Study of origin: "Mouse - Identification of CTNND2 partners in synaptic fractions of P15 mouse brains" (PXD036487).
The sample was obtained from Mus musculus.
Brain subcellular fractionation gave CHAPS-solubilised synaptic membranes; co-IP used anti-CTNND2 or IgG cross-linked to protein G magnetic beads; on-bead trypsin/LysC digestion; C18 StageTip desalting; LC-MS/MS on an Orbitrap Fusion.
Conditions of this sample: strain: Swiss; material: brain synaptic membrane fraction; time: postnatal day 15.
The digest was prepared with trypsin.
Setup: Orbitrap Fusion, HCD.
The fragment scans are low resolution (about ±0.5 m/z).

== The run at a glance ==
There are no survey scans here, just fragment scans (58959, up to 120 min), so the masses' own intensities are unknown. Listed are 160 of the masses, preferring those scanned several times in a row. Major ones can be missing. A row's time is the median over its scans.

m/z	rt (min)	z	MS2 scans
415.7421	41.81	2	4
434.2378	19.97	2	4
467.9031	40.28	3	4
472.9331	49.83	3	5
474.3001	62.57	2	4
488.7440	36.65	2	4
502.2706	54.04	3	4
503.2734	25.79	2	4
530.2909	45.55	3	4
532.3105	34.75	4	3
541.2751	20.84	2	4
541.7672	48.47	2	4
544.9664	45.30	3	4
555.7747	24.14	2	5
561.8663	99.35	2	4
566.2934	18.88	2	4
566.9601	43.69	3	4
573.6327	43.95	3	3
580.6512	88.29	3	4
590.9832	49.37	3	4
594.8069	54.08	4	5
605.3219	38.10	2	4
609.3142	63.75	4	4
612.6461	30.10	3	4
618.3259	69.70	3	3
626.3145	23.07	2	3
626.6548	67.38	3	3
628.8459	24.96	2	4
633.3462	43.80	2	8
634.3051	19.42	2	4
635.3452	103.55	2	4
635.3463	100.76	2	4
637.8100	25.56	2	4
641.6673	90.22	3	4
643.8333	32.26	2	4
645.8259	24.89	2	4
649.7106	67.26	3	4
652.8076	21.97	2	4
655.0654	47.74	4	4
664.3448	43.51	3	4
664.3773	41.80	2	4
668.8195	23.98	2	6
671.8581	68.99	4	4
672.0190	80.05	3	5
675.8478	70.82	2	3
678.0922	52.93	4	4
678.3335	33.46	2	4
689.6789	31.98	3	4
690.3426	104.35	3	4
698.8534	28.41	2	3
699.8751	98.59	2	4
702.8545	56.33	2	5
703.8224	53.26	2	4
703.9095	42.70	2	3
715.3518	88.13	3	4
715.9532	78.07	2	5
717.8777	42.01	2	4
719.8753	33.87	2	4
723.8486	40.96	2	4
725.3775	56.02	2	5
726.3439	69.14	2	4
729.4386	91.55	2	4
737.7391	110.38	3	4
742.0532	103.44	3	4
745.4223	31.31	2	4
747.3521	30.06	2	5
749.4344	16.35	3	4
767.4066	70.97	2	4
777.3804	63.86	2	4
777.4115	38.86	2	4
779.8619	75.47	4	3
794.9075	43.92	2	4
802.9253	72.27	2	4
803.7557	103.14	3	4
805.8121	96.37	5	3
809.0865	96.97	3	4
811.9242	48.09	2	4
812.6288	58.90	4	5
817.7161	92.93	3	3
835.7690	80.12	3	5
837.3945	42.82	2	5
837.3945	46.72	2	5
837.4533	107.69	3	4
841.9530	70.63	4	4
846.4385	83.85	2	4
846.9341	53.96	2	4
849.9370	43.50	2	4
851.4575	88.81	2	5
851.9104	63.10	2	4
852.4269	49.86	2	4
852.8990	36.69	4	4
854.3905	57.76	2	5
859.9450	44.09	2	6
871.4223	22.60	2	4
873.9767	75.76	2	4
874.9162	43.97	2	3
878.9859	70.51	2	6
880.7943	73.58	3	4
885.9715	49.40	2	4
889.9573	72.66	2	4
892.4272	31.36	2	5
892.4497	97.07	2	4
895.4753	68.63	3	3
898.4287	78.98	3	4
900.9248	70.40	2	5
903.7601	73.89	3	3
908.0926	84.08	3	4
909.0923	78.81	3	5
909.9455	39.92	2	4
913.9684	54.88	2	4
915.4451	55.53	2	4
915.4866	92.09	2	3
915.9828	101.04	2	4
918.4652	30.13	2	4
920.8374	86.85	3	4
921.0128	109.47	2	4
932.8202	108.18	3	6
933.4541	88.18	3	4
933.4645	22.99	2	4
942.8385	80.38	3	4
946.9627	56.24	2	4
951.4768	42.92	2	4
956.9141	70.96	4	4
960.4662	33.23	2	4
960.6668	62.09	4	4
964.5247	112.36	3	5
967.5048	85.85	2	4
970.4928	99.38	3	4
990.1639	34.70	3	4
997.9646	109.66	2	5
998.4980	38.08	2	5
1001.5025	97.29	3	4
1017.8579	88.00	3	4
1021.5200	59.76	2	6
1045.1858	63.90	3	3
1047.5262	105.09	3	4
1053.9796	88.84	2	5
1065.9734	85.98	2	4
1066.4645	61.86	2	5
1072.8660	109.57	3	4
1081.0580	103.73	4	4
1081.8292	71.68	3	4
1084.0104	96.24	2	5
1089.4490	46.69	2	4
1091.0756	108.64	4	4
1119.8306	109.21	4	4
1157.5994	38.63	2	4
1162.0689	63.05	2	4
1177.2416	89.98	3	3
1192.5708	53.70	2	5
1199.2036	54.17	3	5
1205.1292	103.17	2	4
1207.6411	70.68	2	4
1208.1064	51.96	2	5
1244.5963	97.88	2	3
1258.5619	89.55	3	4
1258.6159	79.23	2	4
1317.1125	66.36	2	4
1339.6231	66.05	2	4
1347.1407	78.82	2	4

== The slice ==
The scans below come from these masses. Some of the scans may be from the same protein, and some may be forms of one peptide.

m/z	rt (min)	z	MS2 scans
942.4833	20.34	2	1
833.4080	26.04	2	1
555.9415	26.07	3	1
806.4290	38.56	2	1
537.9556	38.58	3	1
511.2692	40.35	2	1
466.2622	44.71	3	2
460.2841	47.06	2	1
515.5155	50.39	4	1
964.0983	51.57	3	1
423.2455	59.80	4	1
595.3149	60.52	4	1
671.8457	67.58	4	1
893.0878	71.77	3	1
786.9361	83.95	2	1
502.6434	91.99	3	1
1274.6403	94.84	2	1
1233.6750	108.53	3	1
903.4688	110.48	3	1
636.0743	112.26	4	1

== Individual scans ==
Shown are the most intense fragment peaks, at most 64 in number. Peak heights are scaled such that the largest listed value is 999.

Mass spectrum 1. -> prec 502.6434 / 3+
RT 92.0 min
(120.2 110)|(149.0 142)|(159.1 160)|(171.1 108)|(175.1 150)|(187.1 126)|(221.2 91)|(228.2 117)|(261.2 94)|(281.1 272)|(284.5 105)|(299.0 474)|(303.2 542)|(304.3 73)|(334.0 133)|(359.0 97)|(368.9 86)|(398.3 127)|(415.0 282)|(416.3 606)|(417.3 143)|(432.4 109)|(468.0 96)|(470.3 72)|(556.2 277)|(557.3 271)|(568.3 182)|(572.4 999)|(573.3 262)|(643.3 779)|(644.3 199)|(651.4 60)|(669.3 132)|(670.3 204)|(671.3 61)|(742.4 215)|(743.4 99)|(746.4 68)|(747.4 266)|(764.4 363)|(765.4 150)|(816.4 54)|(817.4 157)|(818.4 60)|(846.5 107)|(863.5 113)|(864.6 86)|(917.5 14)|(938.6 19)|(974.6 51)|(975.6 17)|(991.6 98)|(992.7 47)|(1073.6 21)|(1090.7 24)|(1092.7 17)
ID: IGLNIGPVVAGVIGAR (prob. 99%)
Protein: Adenylate cyclase type 5 (Adcy5, P84309)
Peak identities:
171.1,b2
175.1,y1
228.2,y2-H2O
303.2,y3
398.3,b4
416.3,y4
417.3,y4 isotope
432.4,b9++
468.0,b10++
568.3,b6
572.4,y6
573.3,y6 isotope
643.3,y7
644.3,y7 isotope
742.4,y8
743.4,y8 isotope
746.4,b8-H2O
747.4,b8-NH3
764.4,b8
765.4,b8 isotope
846.5,b9-NH3
863.5,b9
917.5,b10-NH3
938.6,y10
974.6,b11-NH3
975.6,b11-NH3 isotope
991.6,b11
992.7,b11 isotope
1073.6,b12-NH3
1090.7,b12

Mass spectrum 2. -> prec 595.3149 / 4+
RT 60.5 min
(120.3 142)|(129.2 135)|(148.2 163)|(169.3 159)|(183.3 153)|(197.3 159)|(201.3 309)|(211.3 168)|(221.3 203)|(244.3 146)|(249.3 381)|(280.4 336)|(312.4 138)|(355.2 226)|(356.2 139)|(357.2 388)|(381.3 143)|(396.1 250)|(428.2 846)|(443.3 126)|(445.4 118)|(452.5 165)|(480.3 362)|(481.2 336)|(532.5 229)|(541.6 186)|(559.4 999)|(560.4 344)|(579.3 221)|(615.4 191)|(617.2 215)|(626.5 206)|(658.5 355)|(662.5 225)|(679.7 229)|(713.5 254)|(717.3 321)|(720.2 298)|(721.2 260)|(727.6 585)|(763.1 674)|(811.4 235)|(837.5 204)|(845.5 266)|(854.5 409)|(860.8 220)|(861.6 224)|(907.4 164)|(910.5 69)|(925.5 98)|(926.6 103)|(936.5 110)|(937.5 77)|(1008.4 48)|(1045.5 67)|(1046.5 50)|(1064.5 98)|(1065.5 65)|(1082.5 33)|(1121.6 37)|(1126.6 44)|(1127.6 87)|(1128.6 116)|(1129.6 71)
ID: unassigned

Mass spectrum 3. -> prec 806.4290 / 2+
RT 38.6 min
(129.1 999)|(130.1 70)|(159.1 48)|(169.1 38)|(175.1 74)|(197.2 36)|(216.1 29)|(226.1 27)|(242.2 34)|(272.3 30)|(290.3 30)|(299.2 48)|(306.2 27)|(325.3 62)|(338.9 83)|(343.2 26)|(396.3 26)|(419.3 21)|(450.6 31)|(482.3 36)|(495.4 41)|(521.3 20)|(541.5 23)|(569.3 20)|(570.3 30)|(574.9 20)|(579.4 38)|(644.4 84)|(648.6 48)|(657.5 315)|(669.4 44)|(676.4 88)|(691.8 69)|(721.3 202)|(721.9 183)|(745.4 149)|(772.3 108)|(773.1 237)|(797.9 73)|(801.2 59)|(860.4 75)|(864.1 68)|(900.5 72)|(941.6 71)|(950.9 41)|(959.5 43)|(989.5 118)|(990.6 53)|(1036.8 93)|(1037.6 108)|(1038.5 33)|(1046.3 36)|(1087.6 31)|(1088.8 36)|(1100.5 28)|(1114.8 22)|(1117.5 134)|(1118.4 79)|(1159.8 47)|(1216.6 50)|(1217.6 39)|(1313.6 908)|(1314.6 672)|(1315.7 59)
ID: GLKPVQEDTPQLMR (prob. 99%)
Protein: Ras association domain-containing protein 2 (Rassf2, Q8BMS9)
Peak identities:
175.1,y1
299.2,b3
306.2,y2
396.3,b4
419.3,y3
495.4,b5
644.4,y5
657.5,y11++
721.3,y12++
745.4,y6
860.4,y7
989.5,y8
990.6,y8 isotope
1037.6,a10
1100.5,y9-NH3
1117.5,y9
1118.4,y9 isotope
1216.6,y10
1217.6,y10 isotope
1313.6,y11
1314.6,y11 isotope

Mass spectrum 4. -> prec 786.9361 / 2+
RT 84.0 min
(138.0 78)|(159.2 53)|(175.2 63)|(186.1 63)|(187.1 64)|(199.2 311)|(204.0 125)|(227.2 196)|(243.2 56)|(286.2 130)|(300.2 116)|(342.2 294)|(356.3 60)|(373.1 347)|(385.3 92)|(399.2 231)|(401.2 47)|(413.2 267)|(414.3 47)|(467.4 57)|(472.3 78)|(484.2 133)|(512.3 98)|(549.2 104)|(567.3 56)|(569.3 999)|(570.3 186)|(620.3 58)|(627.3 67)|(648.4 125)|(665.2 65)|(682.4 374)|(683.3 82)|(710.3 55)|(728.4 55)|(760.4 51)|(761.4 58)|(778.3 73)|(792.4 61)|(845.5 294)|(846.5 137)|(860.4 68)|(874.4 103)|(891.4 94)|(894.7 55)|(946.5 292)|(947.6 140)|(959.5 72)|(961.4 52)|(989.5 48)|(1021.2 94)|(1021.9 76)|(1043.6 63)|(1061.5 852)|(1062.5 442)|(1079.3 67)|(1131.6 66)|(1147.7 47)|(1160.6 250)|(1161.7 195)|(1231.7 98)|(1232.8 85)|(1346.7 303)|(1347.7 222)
ID: LLDAVDTYIPVPTR (prob. 99%)
Protein: Elongation factor Tu, mitochondrial (Tufm, Q8BFR5)
Peak identities:
175.2,y1
199.2,a2
227.2,b2
342.2,b3
373.1,y3
385.3,a4
413.2,b4
414.3,b4 isotope
472.3,y4
484.2,a5
512.3,b5
569.3,y5
570.3,y5 isotope
627.3,b6
682.4,y6
683.3,y6 isotope
710.3,b7-H2O
728.4,b7
845.5,y7
846.5,y7 isotope
891.4,b8
946.5,y8
947.6,y8 isotope
1043.6,y9-H2O
1061.5,y9
1062.5,y9 isotope
1160.6,y10
1161.7,y10 isotope
1231.7,y11
1232.8,y11 isotope
1346.7,y12
1347.7,y12 isotope

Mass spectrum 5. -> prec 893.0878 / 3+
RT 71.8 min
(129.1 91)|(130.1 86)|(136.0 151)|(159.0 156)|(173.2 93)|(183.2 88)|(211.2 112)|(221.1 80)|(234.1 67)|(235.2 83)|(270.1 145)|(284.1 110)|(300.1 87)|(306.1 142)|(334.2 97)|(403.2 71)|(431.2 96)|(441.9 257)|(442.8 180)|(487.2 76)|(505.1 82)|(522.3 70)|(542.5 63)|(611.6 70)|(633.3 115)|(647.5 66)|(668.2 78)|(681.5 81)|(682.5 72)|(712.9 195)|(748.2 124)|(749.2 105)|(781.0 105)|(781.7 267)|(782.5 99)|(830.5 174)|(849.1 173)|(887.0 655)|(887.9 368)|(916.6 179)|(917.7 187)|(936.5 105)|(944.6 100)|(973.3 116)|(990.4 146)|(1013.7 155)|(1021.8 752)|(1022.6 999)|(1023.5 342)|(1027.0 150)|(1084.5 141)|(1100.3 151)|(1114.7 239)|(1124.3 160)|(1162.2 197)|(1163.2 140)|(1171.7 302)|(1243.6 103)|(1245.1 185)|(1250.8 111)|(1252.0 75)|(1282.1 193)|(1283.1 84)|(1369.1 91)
ID: WFNGQPIHAELSPVTDFREACCR at M+1 (prob. 99%)
Protein: Splicing factor U2AF 35 kDa subunit (U2af1, Q9D883)
Peak identities:
159.0,imm W
306.1,a2
334.2,b2
431.2,b3-NH3
487.2,b4-H2O
505.1,b4
633.3,b5
647.5,b11++
830.5,b15-H2O++
849.1,y15++
887.0,precursor-H2O+++
917.7,y16++
1013.7,y18-H2O++
1022.6,y18++
1100.3,y9
1171.7,y21++
1252.0,b22++

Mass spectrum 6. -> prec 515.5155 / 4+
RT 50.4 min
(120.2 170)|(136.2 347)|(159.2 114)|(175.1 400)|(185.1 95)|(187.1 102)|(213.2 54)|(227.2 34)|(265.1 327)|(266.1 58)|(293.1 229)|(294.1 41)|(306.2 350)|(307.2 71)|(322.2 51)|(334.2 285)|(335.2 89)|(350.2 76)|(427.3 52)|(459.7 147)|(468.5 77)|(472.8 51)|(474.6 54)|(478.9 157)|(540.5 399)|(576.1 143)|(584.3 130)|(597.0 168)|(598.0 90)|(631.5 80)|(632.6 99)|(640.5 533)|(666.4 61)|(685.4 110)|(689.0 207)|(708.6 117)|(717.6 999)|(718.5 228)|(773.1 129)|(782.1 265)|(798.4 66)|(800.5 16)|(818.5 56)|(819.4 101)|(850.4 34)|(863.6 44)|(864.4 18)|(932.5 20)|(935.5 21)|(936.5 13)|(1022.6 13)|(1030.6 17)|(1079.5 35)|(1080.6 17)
ID: FWYEGPSLGSHLTPRPSK (prob. 99%)
Protein: Putative ribosome-binding factor A, mitochondrial (Rbfa, Q6P3B9)
Peak identities:
120.2,imm F
136.2,imm Y
159.2,imm W
306.2,a2
334.2,b2
427.3,y12+++
459.7,y13+++
468.5,y8++
478.9,y14+++
540.5,y10++
576.1,y16+++
584.3,y5
597.0,y11++
631.5,b11++ or y12-H2O++
640.5,y12++
685.4,y6
689.0,y13++
708.6,y14-H2O++
717.6,y14++
773.1,y15-H2O++
782.1,y15++
798.4,y7
863.6,y16++
935.5,y8
936.5,y8 isotope
1022.6,y9
1079.5,y10
1080.6,y10 isotope

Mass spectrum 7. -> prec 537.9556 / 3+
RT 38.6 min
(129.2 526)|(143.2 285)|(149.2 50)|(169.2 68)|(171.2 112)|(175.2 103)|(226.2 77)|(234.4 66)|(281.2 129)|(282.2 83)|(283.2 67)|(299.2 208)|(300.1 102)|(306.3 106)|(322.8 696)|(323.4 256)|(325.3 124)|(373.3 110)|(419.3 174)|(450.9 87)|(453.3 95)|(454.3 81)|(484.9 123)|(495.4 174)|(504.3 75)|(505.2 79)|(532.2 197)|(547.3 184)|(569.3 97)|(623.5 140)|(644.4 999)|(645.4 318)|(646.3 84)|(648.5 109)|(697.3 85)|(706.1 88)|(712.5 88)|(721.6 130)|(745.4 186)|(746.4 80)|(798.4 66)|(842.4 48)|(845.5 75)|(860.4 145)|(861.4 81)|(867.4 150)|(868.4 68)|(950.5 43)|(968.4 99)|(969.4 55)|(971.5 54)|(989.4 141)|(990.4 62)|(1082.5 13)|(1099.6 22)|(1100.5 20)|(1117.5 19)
The same neutral mass as scan 3, at another charge and at about the same time. Recurring here: scan 3's y2, y3, y5, y6, y7, y8, y9 and y12++.
ID: GLKPVQEDTPQLMR (prob. 99%)
Protein: Ras association domain-containing protein 2 (Rassf2, Q8BMS9)
Peak identities:
143.2,a2
171.2,b2
175.2,y1
281.2,b3-H2O
299.2,b3
306.3,y2
322.8,y5++
373.3,y6++
419.3,y3
484.9,b9++
495.4,b5
532.2,precursor-H2O+++
547.3,y4
623.5,b6
644.4,y5
645.4,y5 isotope
648.5,y11-H2O++
712.5,y12-H2O++
721.6,y12++
745.4,y6
746.4,y6 isotope
842.4,y7-H2O
860.4,y7
861.4,y7 isotope
867.4,b8
868.4,b8 isotope
950.5,b9-H2O
968.4,b9
969.4,b9 isotope
971.5,y8-H2O
989.4,y8
990.4,y8 isotope
1099.6,y9-H2O
1117.5,y9

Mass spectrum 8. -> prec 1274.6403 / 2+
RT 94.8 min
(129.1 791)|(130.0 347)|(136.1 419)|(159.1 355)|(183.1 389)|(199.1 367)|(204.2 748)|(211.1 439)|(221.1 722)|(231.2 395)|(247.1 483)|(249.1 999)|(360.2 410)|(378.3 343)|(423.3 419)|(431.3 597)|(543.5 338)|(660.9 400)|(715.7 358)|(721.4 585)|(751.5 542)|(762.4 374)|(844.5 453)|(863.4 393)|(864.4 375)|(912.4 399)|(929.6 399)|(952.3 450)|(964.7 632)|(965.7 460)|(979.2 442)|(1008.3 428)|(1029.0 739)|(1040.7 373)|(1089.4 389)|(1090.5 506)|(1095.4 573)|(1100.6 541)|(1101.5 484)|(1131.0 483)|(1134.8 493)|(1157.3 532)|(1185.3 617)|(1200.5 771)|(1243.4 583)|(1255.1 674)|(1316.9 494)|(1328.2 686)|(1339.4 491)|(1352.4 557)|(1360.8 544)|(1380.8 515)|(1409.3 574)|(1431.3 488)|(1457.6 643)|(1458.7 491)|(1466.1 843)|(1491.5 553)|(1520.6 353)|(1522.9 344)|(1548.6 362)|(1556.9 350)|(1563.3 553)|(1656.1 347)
ID: VFLMEKDQVEEVTYDVAQYIK at M+1 (prob. 99%)
Protein: Ras association domain-containing protein 2 (Rassf2, Q8BMS9)
Peak identities:
129.1,y1-H2O
136.1,imm Y
247.1,b2
360.2,b3
423.3,y3
721.4,y6
863.4,b7
964.7,y16++
1029.0,y17++
1090.5,b9
1100.6,y9
1457.6,y12
1458.7,y12 isotope
1548.6,b13
1556.9,y13

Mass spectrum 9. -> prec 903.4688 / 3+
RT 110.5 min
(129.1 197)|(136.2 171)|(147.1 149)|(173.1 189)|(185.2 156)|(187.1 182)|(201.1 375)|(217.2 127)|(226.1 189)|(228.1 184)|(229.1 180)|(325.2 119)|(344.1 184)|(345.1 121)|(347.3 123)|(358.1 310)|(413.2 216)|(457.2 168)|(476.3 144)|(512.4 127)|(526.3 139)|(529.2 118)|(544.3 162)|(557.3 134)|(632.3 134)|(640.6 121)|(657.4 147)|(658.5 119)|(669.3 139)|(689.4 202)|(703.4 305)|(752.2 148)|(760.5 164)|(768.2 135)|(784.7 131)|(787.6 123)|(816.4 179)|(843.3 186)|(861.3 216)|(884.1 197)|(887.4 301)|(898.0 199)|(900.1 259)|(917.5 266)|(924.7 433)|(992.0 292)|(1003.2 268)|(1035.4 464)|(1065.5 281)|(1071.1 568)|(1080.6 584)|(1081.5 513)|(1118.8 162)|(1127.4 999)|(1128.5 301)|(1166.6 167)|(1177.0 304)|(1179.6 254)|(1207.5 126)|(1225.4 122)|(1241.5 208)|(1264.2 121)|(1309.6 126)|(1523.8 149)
ID: SLTELLCTPQVSQEVYDLNVELSK (prob. 90%)
Protein: Putative ribosome-binding factor A, mitochondrial (Rbfa, Q6P3B9)
Peak identities:
129.1,y1-H2O
136.2,imm Y
147.1,y1
173.1,a2
201.1,b2
217.2,y2-NH3
347.3,y3
413.2,b4-H2O
476.3,y4
526.3,b5-H2O
544.3,b5
557.3,y5-H2O
657.4,b6
689.4,y6
760.5,b7
843.3,b8-H2O
887.4,b16-H2O++
917.5,y8
924.7,y16++
1080.6,y9
1179.6,y10
1523.8,y13

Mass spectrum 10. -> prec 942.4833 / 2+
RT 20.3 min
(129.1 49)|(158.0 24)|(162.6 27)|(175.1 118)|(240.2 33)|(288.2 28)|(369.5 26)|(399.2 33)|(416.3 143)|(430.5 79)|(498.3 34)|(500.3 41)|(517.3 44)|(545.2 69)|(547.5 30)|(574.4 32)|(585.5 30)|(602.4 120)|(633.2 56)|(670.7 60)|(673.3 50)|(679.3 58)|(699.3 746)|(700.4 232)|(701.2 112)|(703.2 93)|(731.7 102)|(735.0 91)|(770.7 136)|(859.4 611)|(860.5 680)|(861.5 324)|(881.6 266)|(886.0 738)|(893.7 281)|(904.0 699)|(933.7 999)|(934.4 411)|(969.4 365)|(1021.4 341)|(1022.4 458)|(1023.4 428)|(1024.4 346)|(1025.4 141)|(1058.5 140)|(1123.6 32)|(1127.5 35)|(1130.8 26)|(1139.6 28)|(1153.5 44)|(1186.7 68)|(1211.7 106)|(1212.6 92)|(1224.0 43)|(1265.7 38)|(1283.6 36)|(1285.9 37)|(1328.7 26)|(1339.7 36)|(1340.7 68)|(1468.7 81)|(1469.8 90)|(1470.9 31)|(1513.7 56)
ID: TGVSAEQNKHTESVLQR (prob. 99%)
Protein: Putative ribosome-binding factor A, mitochondrial (Rbfa, Q6P3B9)
Peak identities:
158.0,y1-NH3
175.1,y1
240.2,b3-H2O
416.3,y3 or b5
498.3,y4-NH3
517.3,a6
545.2,b6
602.4,y5
673.3,b7
735.0,y12++ or b14++
770.7,y13++
933.7,precursor-H2O++
934.4,precursor-NH3++
969.4,y8
1153.5,b11
1211.7,y10
1212.6,y10 isotope
1265.7,b12-NH3
1339.7,y11
1468.7,b14 or y12

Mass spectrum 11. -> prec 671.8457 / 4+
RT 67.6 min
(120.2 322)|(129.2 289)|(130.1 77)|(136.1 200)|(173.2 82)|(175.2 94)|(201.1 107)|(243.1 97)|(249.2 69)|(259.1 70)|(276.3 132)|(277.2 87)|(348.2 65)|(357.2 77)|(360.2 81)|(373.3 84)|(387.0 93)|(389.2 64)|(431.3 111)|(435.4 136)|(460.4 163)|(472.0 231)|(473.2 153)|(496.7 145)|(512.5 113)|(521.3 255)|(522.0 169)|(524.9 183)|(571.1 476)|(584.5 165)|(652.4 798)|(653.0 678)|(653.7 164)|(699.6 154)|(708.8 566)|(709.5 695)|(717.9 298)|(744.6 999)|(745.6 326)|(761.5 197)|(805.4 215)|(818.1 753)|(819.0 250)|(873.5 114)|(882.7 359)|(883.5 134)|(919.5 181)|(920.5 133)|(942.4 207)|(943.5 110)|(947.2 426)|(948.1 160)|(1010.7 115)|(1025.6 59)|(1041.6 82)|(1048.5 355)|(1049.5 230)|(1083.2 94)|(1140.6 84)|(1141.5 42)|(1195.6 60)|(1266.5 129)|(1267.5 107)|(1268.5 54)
ID: FKIENSAEEFALYVVHTSGEKQR at M+2 (prob. 99%)
Protein: Ras association domain-containing protein 2 (Rassf2, Q8BMS9)
Peak identities:
120.2,imm F
136.1,imm Y
175.2,y1
259.1,b2-NH3
276.3,b2
360.2,b6++
389.2,b3
431.3,y3
435.4,y11+++
460.4,b8++
472.0,y8++
496.7,y13+++
521.3,y9++
524.9,b9++
571.1,y10++
652.4,y11++
708.8,y12++
744.6,y13++
805.4,y7
818.1,y14++
873.5,y15-H2O++
882.7,y15++
919.5,b8
920.5,b8 isotope
942.4,y8
943.5,y8 isotope
947.2,y16++
1041.6,y9
1048.5,b9
1049.5,b9 isotope
1083.2,y19++
1140.6,y10
1141.5,y10 isotope
1195.6,b10
1266.5,b11
1267.5,b11 isotope

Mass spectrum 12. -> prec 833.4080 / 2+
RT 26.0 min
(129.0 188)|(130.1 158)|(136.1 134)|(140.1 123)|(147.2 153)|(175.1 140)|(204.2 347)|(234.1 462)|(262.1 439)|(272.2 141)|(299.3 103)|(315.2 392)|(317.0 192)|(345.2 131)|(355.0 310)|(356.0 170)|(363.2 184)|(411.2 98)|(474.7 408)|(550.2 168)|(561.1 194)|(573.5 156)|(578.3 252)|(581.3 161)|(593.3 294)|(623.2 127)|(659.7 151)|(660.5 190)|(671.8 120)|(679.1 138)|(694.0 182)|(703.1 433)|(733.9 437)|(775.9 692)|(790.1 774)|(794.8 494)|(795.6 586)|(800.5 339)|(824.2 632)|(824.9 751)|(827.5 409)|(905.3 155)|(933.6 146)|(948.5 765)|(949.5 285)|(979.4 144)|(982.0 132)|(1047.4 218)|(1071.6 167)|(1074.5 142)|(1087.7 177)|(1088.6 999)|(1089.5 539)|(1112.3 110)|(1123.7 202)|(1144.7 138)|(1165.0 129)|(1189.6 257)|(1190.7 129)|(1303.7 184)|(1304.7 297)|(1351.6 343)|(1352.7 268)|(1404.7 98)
ID: NFTNTPDESTKNLGK (prob. 99%)
Protein: Protein IMPACT (Impact, O55091)
Peak identities:
129.0,y1-H2O
147.2,y1
204.2,y2
234.1,a2
262.1,b2
299.3,y3-H2O
317.0,y3
345.2,b3-H2O
363.2,b3
550.2,a5
561.1,b5-NH3
578.3,b5
660.5,y6
703.1,y13++
790.1,b7
824.2,precursor-H2O++
1071.6,y10-NH3
1088.6,y10
1089.5,y10 isotope
1189.6,y11
1190.7,y11 isotope
1303.7,y12
1404.7,y13

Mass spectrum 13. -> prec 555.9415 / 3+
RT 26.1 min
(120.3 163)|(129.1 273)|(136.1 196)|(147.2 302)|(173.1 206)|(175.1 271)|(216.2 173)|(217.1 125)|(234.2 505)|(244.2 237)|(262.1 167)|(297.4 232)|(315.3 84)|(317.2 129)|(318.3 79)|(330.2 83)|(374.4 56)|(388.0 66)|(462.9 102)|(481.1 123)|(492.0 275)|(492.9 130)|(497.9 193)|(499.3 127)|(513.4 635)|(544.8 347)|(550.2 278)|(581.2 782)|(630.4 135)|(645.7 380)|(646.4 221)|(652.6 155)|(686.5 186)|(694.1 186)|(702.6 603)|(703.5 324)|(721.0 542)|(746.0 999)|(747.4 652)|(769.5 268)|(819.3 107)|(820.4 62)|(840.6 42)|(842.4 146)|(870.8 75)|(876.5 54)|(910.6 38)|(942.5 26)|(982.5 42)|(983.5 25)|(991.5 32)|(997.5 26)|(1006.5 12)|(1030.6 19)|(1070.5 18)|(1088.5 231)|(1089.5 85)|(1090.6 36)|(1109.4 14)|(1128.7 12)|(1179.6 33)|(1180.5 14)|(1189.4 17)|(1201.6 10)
Same neutral mass as scan 12, at another charge and at about the same time. Shared peaks include scan 12's b2, y1, y3, y10 and y13++.
ID: NFTNTPDESTKNLGK (prob. 99%)
Protein: Protein IMPACT (Impact, O55091)
Peak identities:
129.1,y1-H2O
147.2,y1
216.2,y4++
234.2,a2
262.1,b2
317.2,y3
374.4,y7++
544.8,y10++
652.6,y12++
702.6,y13++
747.4,y7
876.5,y8
991.5,y9
1006.5,b9
1088.5,y10
1089.5,y10 isotope

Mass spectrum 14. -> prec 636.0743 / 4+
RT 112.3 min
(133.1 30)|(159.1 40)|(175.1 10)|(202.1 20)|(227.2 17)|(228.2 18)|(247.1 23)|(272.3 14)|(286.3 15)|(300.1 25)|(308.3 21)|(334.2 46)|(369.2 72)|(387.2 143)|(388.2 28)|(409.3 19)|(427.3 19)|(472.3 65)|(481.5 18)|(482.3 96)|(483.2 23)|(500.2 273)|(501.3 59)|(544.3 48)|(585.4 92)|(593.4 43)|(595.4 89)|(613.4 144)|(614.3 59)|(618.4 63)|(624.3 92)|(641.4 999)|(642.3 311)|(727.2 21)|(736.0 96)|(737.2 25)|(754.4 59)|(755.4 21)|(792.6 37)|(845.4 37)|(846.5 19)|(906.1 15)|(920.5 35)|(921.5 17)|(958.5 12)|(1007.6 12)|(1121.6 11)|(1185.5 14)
ID: HREEEDEFIVEGLLNISWGLR (prob. 99%)
Protein: Ras association domain-containing protein 2 (Rassf2, Q8BMS9)
Peak identities:
159.1,imm W
593.4,b9++
618.4,y5
736.0,b12++
792.6,b13++
845.4,y7
846.5,y7 isotope

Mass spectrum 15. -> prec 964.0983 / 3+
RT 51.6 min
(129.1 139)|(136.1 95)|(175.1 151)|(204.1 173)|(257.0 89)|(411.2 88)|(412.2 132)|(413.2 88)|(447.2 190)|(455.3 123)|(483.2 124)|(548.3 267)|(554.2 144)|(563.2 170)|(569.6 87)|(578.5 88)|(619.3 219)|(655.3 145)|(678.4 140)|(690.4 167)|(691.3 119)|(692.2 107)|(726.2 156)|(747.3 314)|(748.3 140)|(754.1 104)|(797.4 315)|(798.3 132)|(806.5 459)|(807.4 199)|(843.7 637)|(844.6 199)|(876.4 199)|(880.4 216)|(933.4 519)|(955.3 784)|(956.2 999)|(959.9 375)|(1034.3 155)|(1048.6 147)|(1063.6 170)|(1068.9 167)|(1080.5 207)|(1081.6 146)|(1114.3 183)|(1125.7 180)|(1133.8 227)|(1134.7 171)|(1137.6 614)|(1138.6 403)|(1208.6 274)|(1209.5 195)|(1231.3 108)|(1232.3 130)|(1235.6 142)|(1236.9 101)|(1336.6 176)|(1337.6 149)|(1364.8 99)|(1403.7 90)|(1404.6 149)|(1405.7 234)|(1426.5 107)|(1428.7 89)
ID: GPEGAAATAAGEDEGAAQGAAGFGEGAATGGASR (prob. 99%)
Protein: GNAS complex locus (Gnas, A0A571BE38)
Peak identities:
175.1,y1
412.2,b5
447.2,y5
483.2,b6
548.3,y6
554.2,b7
619.3,y7
655.3,b8
678.4,b16++
690.4,y8
726.2,b9
747.3,y9
748.3,y9 isotope
797.4,b10
798.3,b10 isotope
806.5,b19++
876.4,y10
933.4,y11
1063.6,b25-H2O++ or y12-NH3
1080.5,y12
1081.6,y12 isotope
1137.6,y13
1138.6,y13 isotope
1208.6,y14
1336.6,y16
1426.5,b17

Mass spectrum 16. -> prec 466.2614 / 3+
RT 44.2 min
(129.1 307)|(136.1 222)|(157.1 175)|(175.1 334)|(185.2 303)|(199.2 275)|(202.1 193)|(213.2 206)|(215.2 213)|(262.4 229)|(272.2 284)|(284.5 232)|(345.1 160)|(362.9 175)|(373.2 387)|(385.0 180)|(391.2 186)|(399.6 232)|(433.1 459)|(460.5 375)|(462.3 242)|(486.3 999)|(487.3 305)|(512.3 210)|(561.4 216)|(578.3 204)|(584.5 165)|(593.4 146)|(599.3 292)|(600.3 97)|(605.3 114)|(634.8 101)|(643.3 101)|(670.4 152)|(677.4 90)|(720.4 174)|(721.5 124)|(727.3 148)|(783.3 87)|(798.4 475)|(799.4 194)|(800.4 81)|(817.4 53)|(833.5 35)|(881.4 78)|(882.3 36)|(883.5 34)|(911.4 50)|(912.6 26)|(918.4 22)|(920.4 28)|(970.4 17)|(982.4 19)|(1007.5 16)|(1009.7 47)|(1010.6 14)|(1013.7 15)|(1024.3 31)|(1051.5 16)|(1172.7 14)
ID: GAFHVSQAILTPR (prob. 99%)
Protein: PI-PLC X domain-containing protein 2 (Plcxd2, B2RXA1)
Peak identities:
129.1,b2
157.1,y1-H2O
175.1,y1
272.2,y2
373.2,y3
399.6,b8++ or y7++
460.5,precursor-H2O+++
486.3,y4
487.3,y4 isotope
512.3,b5
561.4,y10++
599.3,b6 or y5
634.8,y11++
670.4,y6 or y12++
727.3,b7
798.4,b8
799.4,b8 isotope
911.4,b9
912.6,b9 isotope

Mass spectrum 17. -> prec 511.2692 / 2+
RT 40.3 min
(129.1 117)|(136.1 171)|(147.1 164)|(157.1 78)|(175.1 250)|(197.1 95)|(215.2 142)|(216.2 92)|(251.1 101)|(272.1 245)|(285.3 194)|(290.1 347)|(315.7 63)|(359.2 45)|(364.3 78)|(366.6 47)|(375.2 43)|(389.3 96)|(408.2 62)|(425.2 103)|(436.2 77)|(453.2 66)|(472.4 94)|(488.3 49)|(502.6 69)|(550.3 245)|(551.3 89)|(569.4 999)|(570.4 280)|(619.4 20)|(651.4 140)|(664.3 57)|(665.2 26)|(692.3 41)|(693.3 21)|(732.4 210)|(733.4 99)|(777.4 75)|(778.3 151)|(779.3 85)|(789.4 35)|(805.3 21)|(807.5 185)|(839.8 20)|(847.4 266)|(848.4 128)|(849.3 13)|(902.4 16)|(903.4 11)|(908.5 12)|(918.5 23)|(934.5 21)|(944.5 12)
ID: SSDYPLIAR (prob. 99%)
Protein: Ras association domain-containing protein 2 (Rassf2, Q8BMS9)
Peak identities:
136.1,imm Y
147.1,a2
175.1,b2 or y1
272.1,b3-H2O
285.3,y5++
290.1,b3
359.2,y3
425.2,a4
453.2,b4
472.4,y4
550.3,b5
551.3,b5 isotope
569.4,y5
570.4,y5 isotope
732.4,y6
733.4,y6 isotope
847.4,b8 or y7
934.5,y8

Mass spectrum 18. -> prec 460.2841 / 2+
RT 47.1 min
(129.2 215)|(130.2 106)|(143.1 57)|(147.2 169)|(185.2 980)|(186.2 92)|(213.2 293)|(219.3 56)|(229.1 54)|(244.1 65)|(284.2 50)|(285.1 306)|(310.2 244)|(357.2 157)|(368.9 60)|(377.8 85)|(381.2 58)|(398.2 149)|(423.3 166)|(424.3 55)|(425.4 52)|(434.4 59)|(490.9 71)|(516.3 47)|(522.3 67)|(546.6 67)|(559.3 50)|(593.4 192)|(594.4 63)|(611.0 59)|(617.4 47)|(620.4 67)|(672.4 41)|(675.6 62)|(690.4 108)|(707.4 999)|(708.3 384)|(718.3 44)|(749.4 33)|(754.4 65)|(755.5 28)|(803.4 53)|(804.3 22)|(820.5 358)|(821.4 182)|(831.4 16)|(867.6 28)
ID: VLNGLLYK (prob. 99%)
Protein: Putative ribosome-binding factor A, mitochondrial (Rbfa, Q6P3B9)
Peak identities:
129.2,y1-H2O
147.2,y1
185.2,a2
213.2,b2
310.2,y2 or b3-NH3
423.3,y3
424.3,y3 isotope
593.4,y5
594.4,y5 isotope
690.4,y6-NH3
707.4,y6
708.3,y6 isotope
820.5,y7
821.4,y7 isotope

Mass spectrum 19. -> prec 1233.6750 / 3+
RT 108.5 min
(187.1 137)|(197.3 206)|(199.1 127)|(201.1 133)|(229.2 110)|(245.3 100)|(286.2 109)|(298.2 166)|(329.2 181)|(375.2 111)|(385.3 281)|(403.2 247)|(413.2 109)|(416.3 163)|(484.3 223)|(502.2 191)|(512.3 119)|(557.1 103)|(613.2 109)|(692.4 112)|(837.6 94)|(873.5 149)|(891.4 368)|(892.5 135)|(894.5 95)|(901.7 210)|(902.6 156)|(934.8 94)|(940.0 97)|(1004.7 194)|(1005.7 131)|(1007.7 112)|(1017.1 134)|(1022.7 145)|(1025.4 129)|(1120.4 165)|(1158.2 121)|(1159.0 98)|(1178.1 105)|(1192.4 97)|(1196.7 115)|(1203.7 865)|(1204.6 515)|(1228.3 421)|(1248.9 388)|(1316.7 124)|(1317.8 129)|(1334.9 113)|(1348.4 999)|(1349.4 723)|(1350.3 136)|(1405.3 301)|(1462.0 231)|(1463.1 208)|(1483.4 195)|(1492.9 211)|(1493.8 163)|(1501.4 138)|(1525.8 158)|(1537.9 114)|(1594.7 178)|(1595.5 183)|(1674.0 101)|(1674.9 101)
Against scan 4, this peptide measures about 2126.15 Da heavier. Recurring here: scan 4's b4, b5 and b8.
ID: LLDAVDTYIPVPTRDLDKPFLLPVESVYSIPGR (prob. 90%)
Protein: Elongation factor Tu, mitochondrial (Tufm, Q8BFR5)
Peak identities:
199.1,a2
329.2,y3
385.3,a4
413.2,b4
512.3,b5
692.4,y6
837.6,y15++
873.5,b8-H2O
891.4,b8
892.5,b8 isotope
901.7,y16++
1004.7,b9 or b18-H2O++
1007.7,y9
1192.4,b21++
1203.7,y11
1204.6,y11 isotope
1248.9,b22++
1316.7,y12
1317.8,y12 isotope
1348.4,y24++
1405.3,y25++
1537.9,b14-NH3
1594.7,y28++
1674.0,y15
1674.9,y15 isotope

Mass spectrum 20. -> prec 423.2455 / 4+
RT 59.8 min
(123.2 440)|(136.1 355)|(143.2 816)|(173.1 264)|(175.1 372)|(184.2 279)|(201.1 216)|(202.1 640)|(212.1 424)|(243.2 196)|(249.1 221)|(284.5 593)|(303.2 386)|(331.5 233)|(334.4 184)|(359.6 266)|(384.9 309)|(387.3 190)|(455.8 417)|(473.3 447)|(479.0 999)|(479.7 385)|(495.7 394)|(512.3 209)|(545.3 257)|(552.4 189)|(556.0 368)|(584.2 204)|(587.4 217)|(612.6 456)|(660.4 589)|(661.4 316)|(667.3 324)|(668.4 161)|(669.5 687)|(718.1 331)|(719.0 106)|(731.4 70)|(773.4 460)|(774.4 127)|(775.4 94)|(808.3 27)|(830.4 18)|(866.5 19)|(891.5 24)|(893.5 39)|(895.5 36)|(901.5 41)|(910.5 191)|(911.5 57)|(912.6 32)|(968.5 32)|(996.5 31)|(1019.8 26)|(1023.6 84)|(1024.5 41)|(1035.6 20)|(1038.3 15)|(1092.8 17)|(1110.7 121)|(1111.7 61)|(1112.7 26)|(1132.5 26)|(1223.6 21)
ID: AALPNLSLHLDLEKR (prob. 99%)
Protein: Synaptotagmin-4 (Syt4, P40749)
Peak identities:
143.2,b2
175.1,y1
303.2,y2
334.4,b7++
387.3,y6++
455.8,y7++
479.0,y12+++
512.3,y8++
545.3,y4
552.4,a6
556.0,y9++
612.6,y10++
660.4,y5
661.4,y5 isotope
667.3,b7
668.4,b7 isotope
669.5,y11++
718.1,y12++
773.4,y6
893.5,y7-NH3
910.5,y7
911.5,y7 isotope
1023.6,y8
1024.5,y8 isotope
1110.7,y9
1111.7,y9 isotope
1223.6,y10

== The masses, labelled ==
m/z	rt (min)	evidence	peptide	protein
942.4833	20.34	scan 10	TGVSAEQNKHTESVLQR	Rbfa
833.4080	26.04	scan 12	NFTNTPDESTKNLGK	Impact
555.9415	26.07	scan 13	NFTNTPDESTKNLGK	Impact
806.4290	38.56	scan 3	GLKPVQEDTPQLMR	Rassf2
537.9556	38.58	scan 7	GLKPVQEDTPQLMR	Rassf2
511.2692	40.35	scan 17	SSDYPLIAR	Rassf2
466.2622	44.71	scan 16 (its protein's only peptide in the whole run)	GAFHVSQAILTPR	Plcxd2 (rests on one peptide)
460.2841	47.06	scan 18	VLNGLLYK	Rbfa
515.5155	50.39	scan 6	FWYEGPSLGSHLTPRPSK	Rbfa
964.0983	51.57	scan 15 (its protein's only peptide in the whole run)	GPEGAAATAAGEDEGAAQGAAGFGEGAATGGASR	Gnas (rests on one peptide)
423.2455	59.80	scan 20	AALPNLSLHLDLEKR	Syt4
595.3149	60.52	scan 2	unknown	-
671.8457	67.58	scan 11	FKIENSAEEFALYVVHTSGEKQR at M+2	Rassf2
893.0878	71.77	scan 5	WFNGQPIHAELSPVTDFREACCR at M+1	U2af1
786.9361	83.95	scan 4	LLDAVDTYIPVPTR	Tufm
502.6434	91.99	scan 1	IGLNIGPVVAGVIGAR	Adcy5
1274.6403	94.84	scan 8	VFLMEKDQVEEVTYDVAQYIK at M+1	Rassf2
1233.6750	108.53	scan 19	LLDAVDTYIPVPTRDLDKPFLLPVESVYSIPGR	Tufm
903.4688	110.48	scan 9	SLTELLCTPQVSQEVYDLNVELSK	Rbfa
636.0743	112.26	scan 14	HREEEDEFIVEGLLNISWGLR	Rassf2

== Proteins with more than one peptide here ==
- Scans 3, 7, 8, 11, 14 and 17: 5 peptides of Ras association domain-containing protein 2 (Rassf2, Q8BMS9). These scans cover residues 43-63, 129-142, 212-234, 237-245 and 257-277 of its 326 residues.
- Scans 4 and 19: 2 peptides of Elongation factor Tu, mitochondrial (Tufm, Q8BFR5). These scans cover residues 239-271 of its 452 residues.
- Scans 6, 9, 10 and 18: 4 peptides of Putative ribosome-binding factor A, mitochondrial (Rbfa, Q6P3B9). These scans cover residues 58-75, 97-128 and 144-160 of its 350 residues.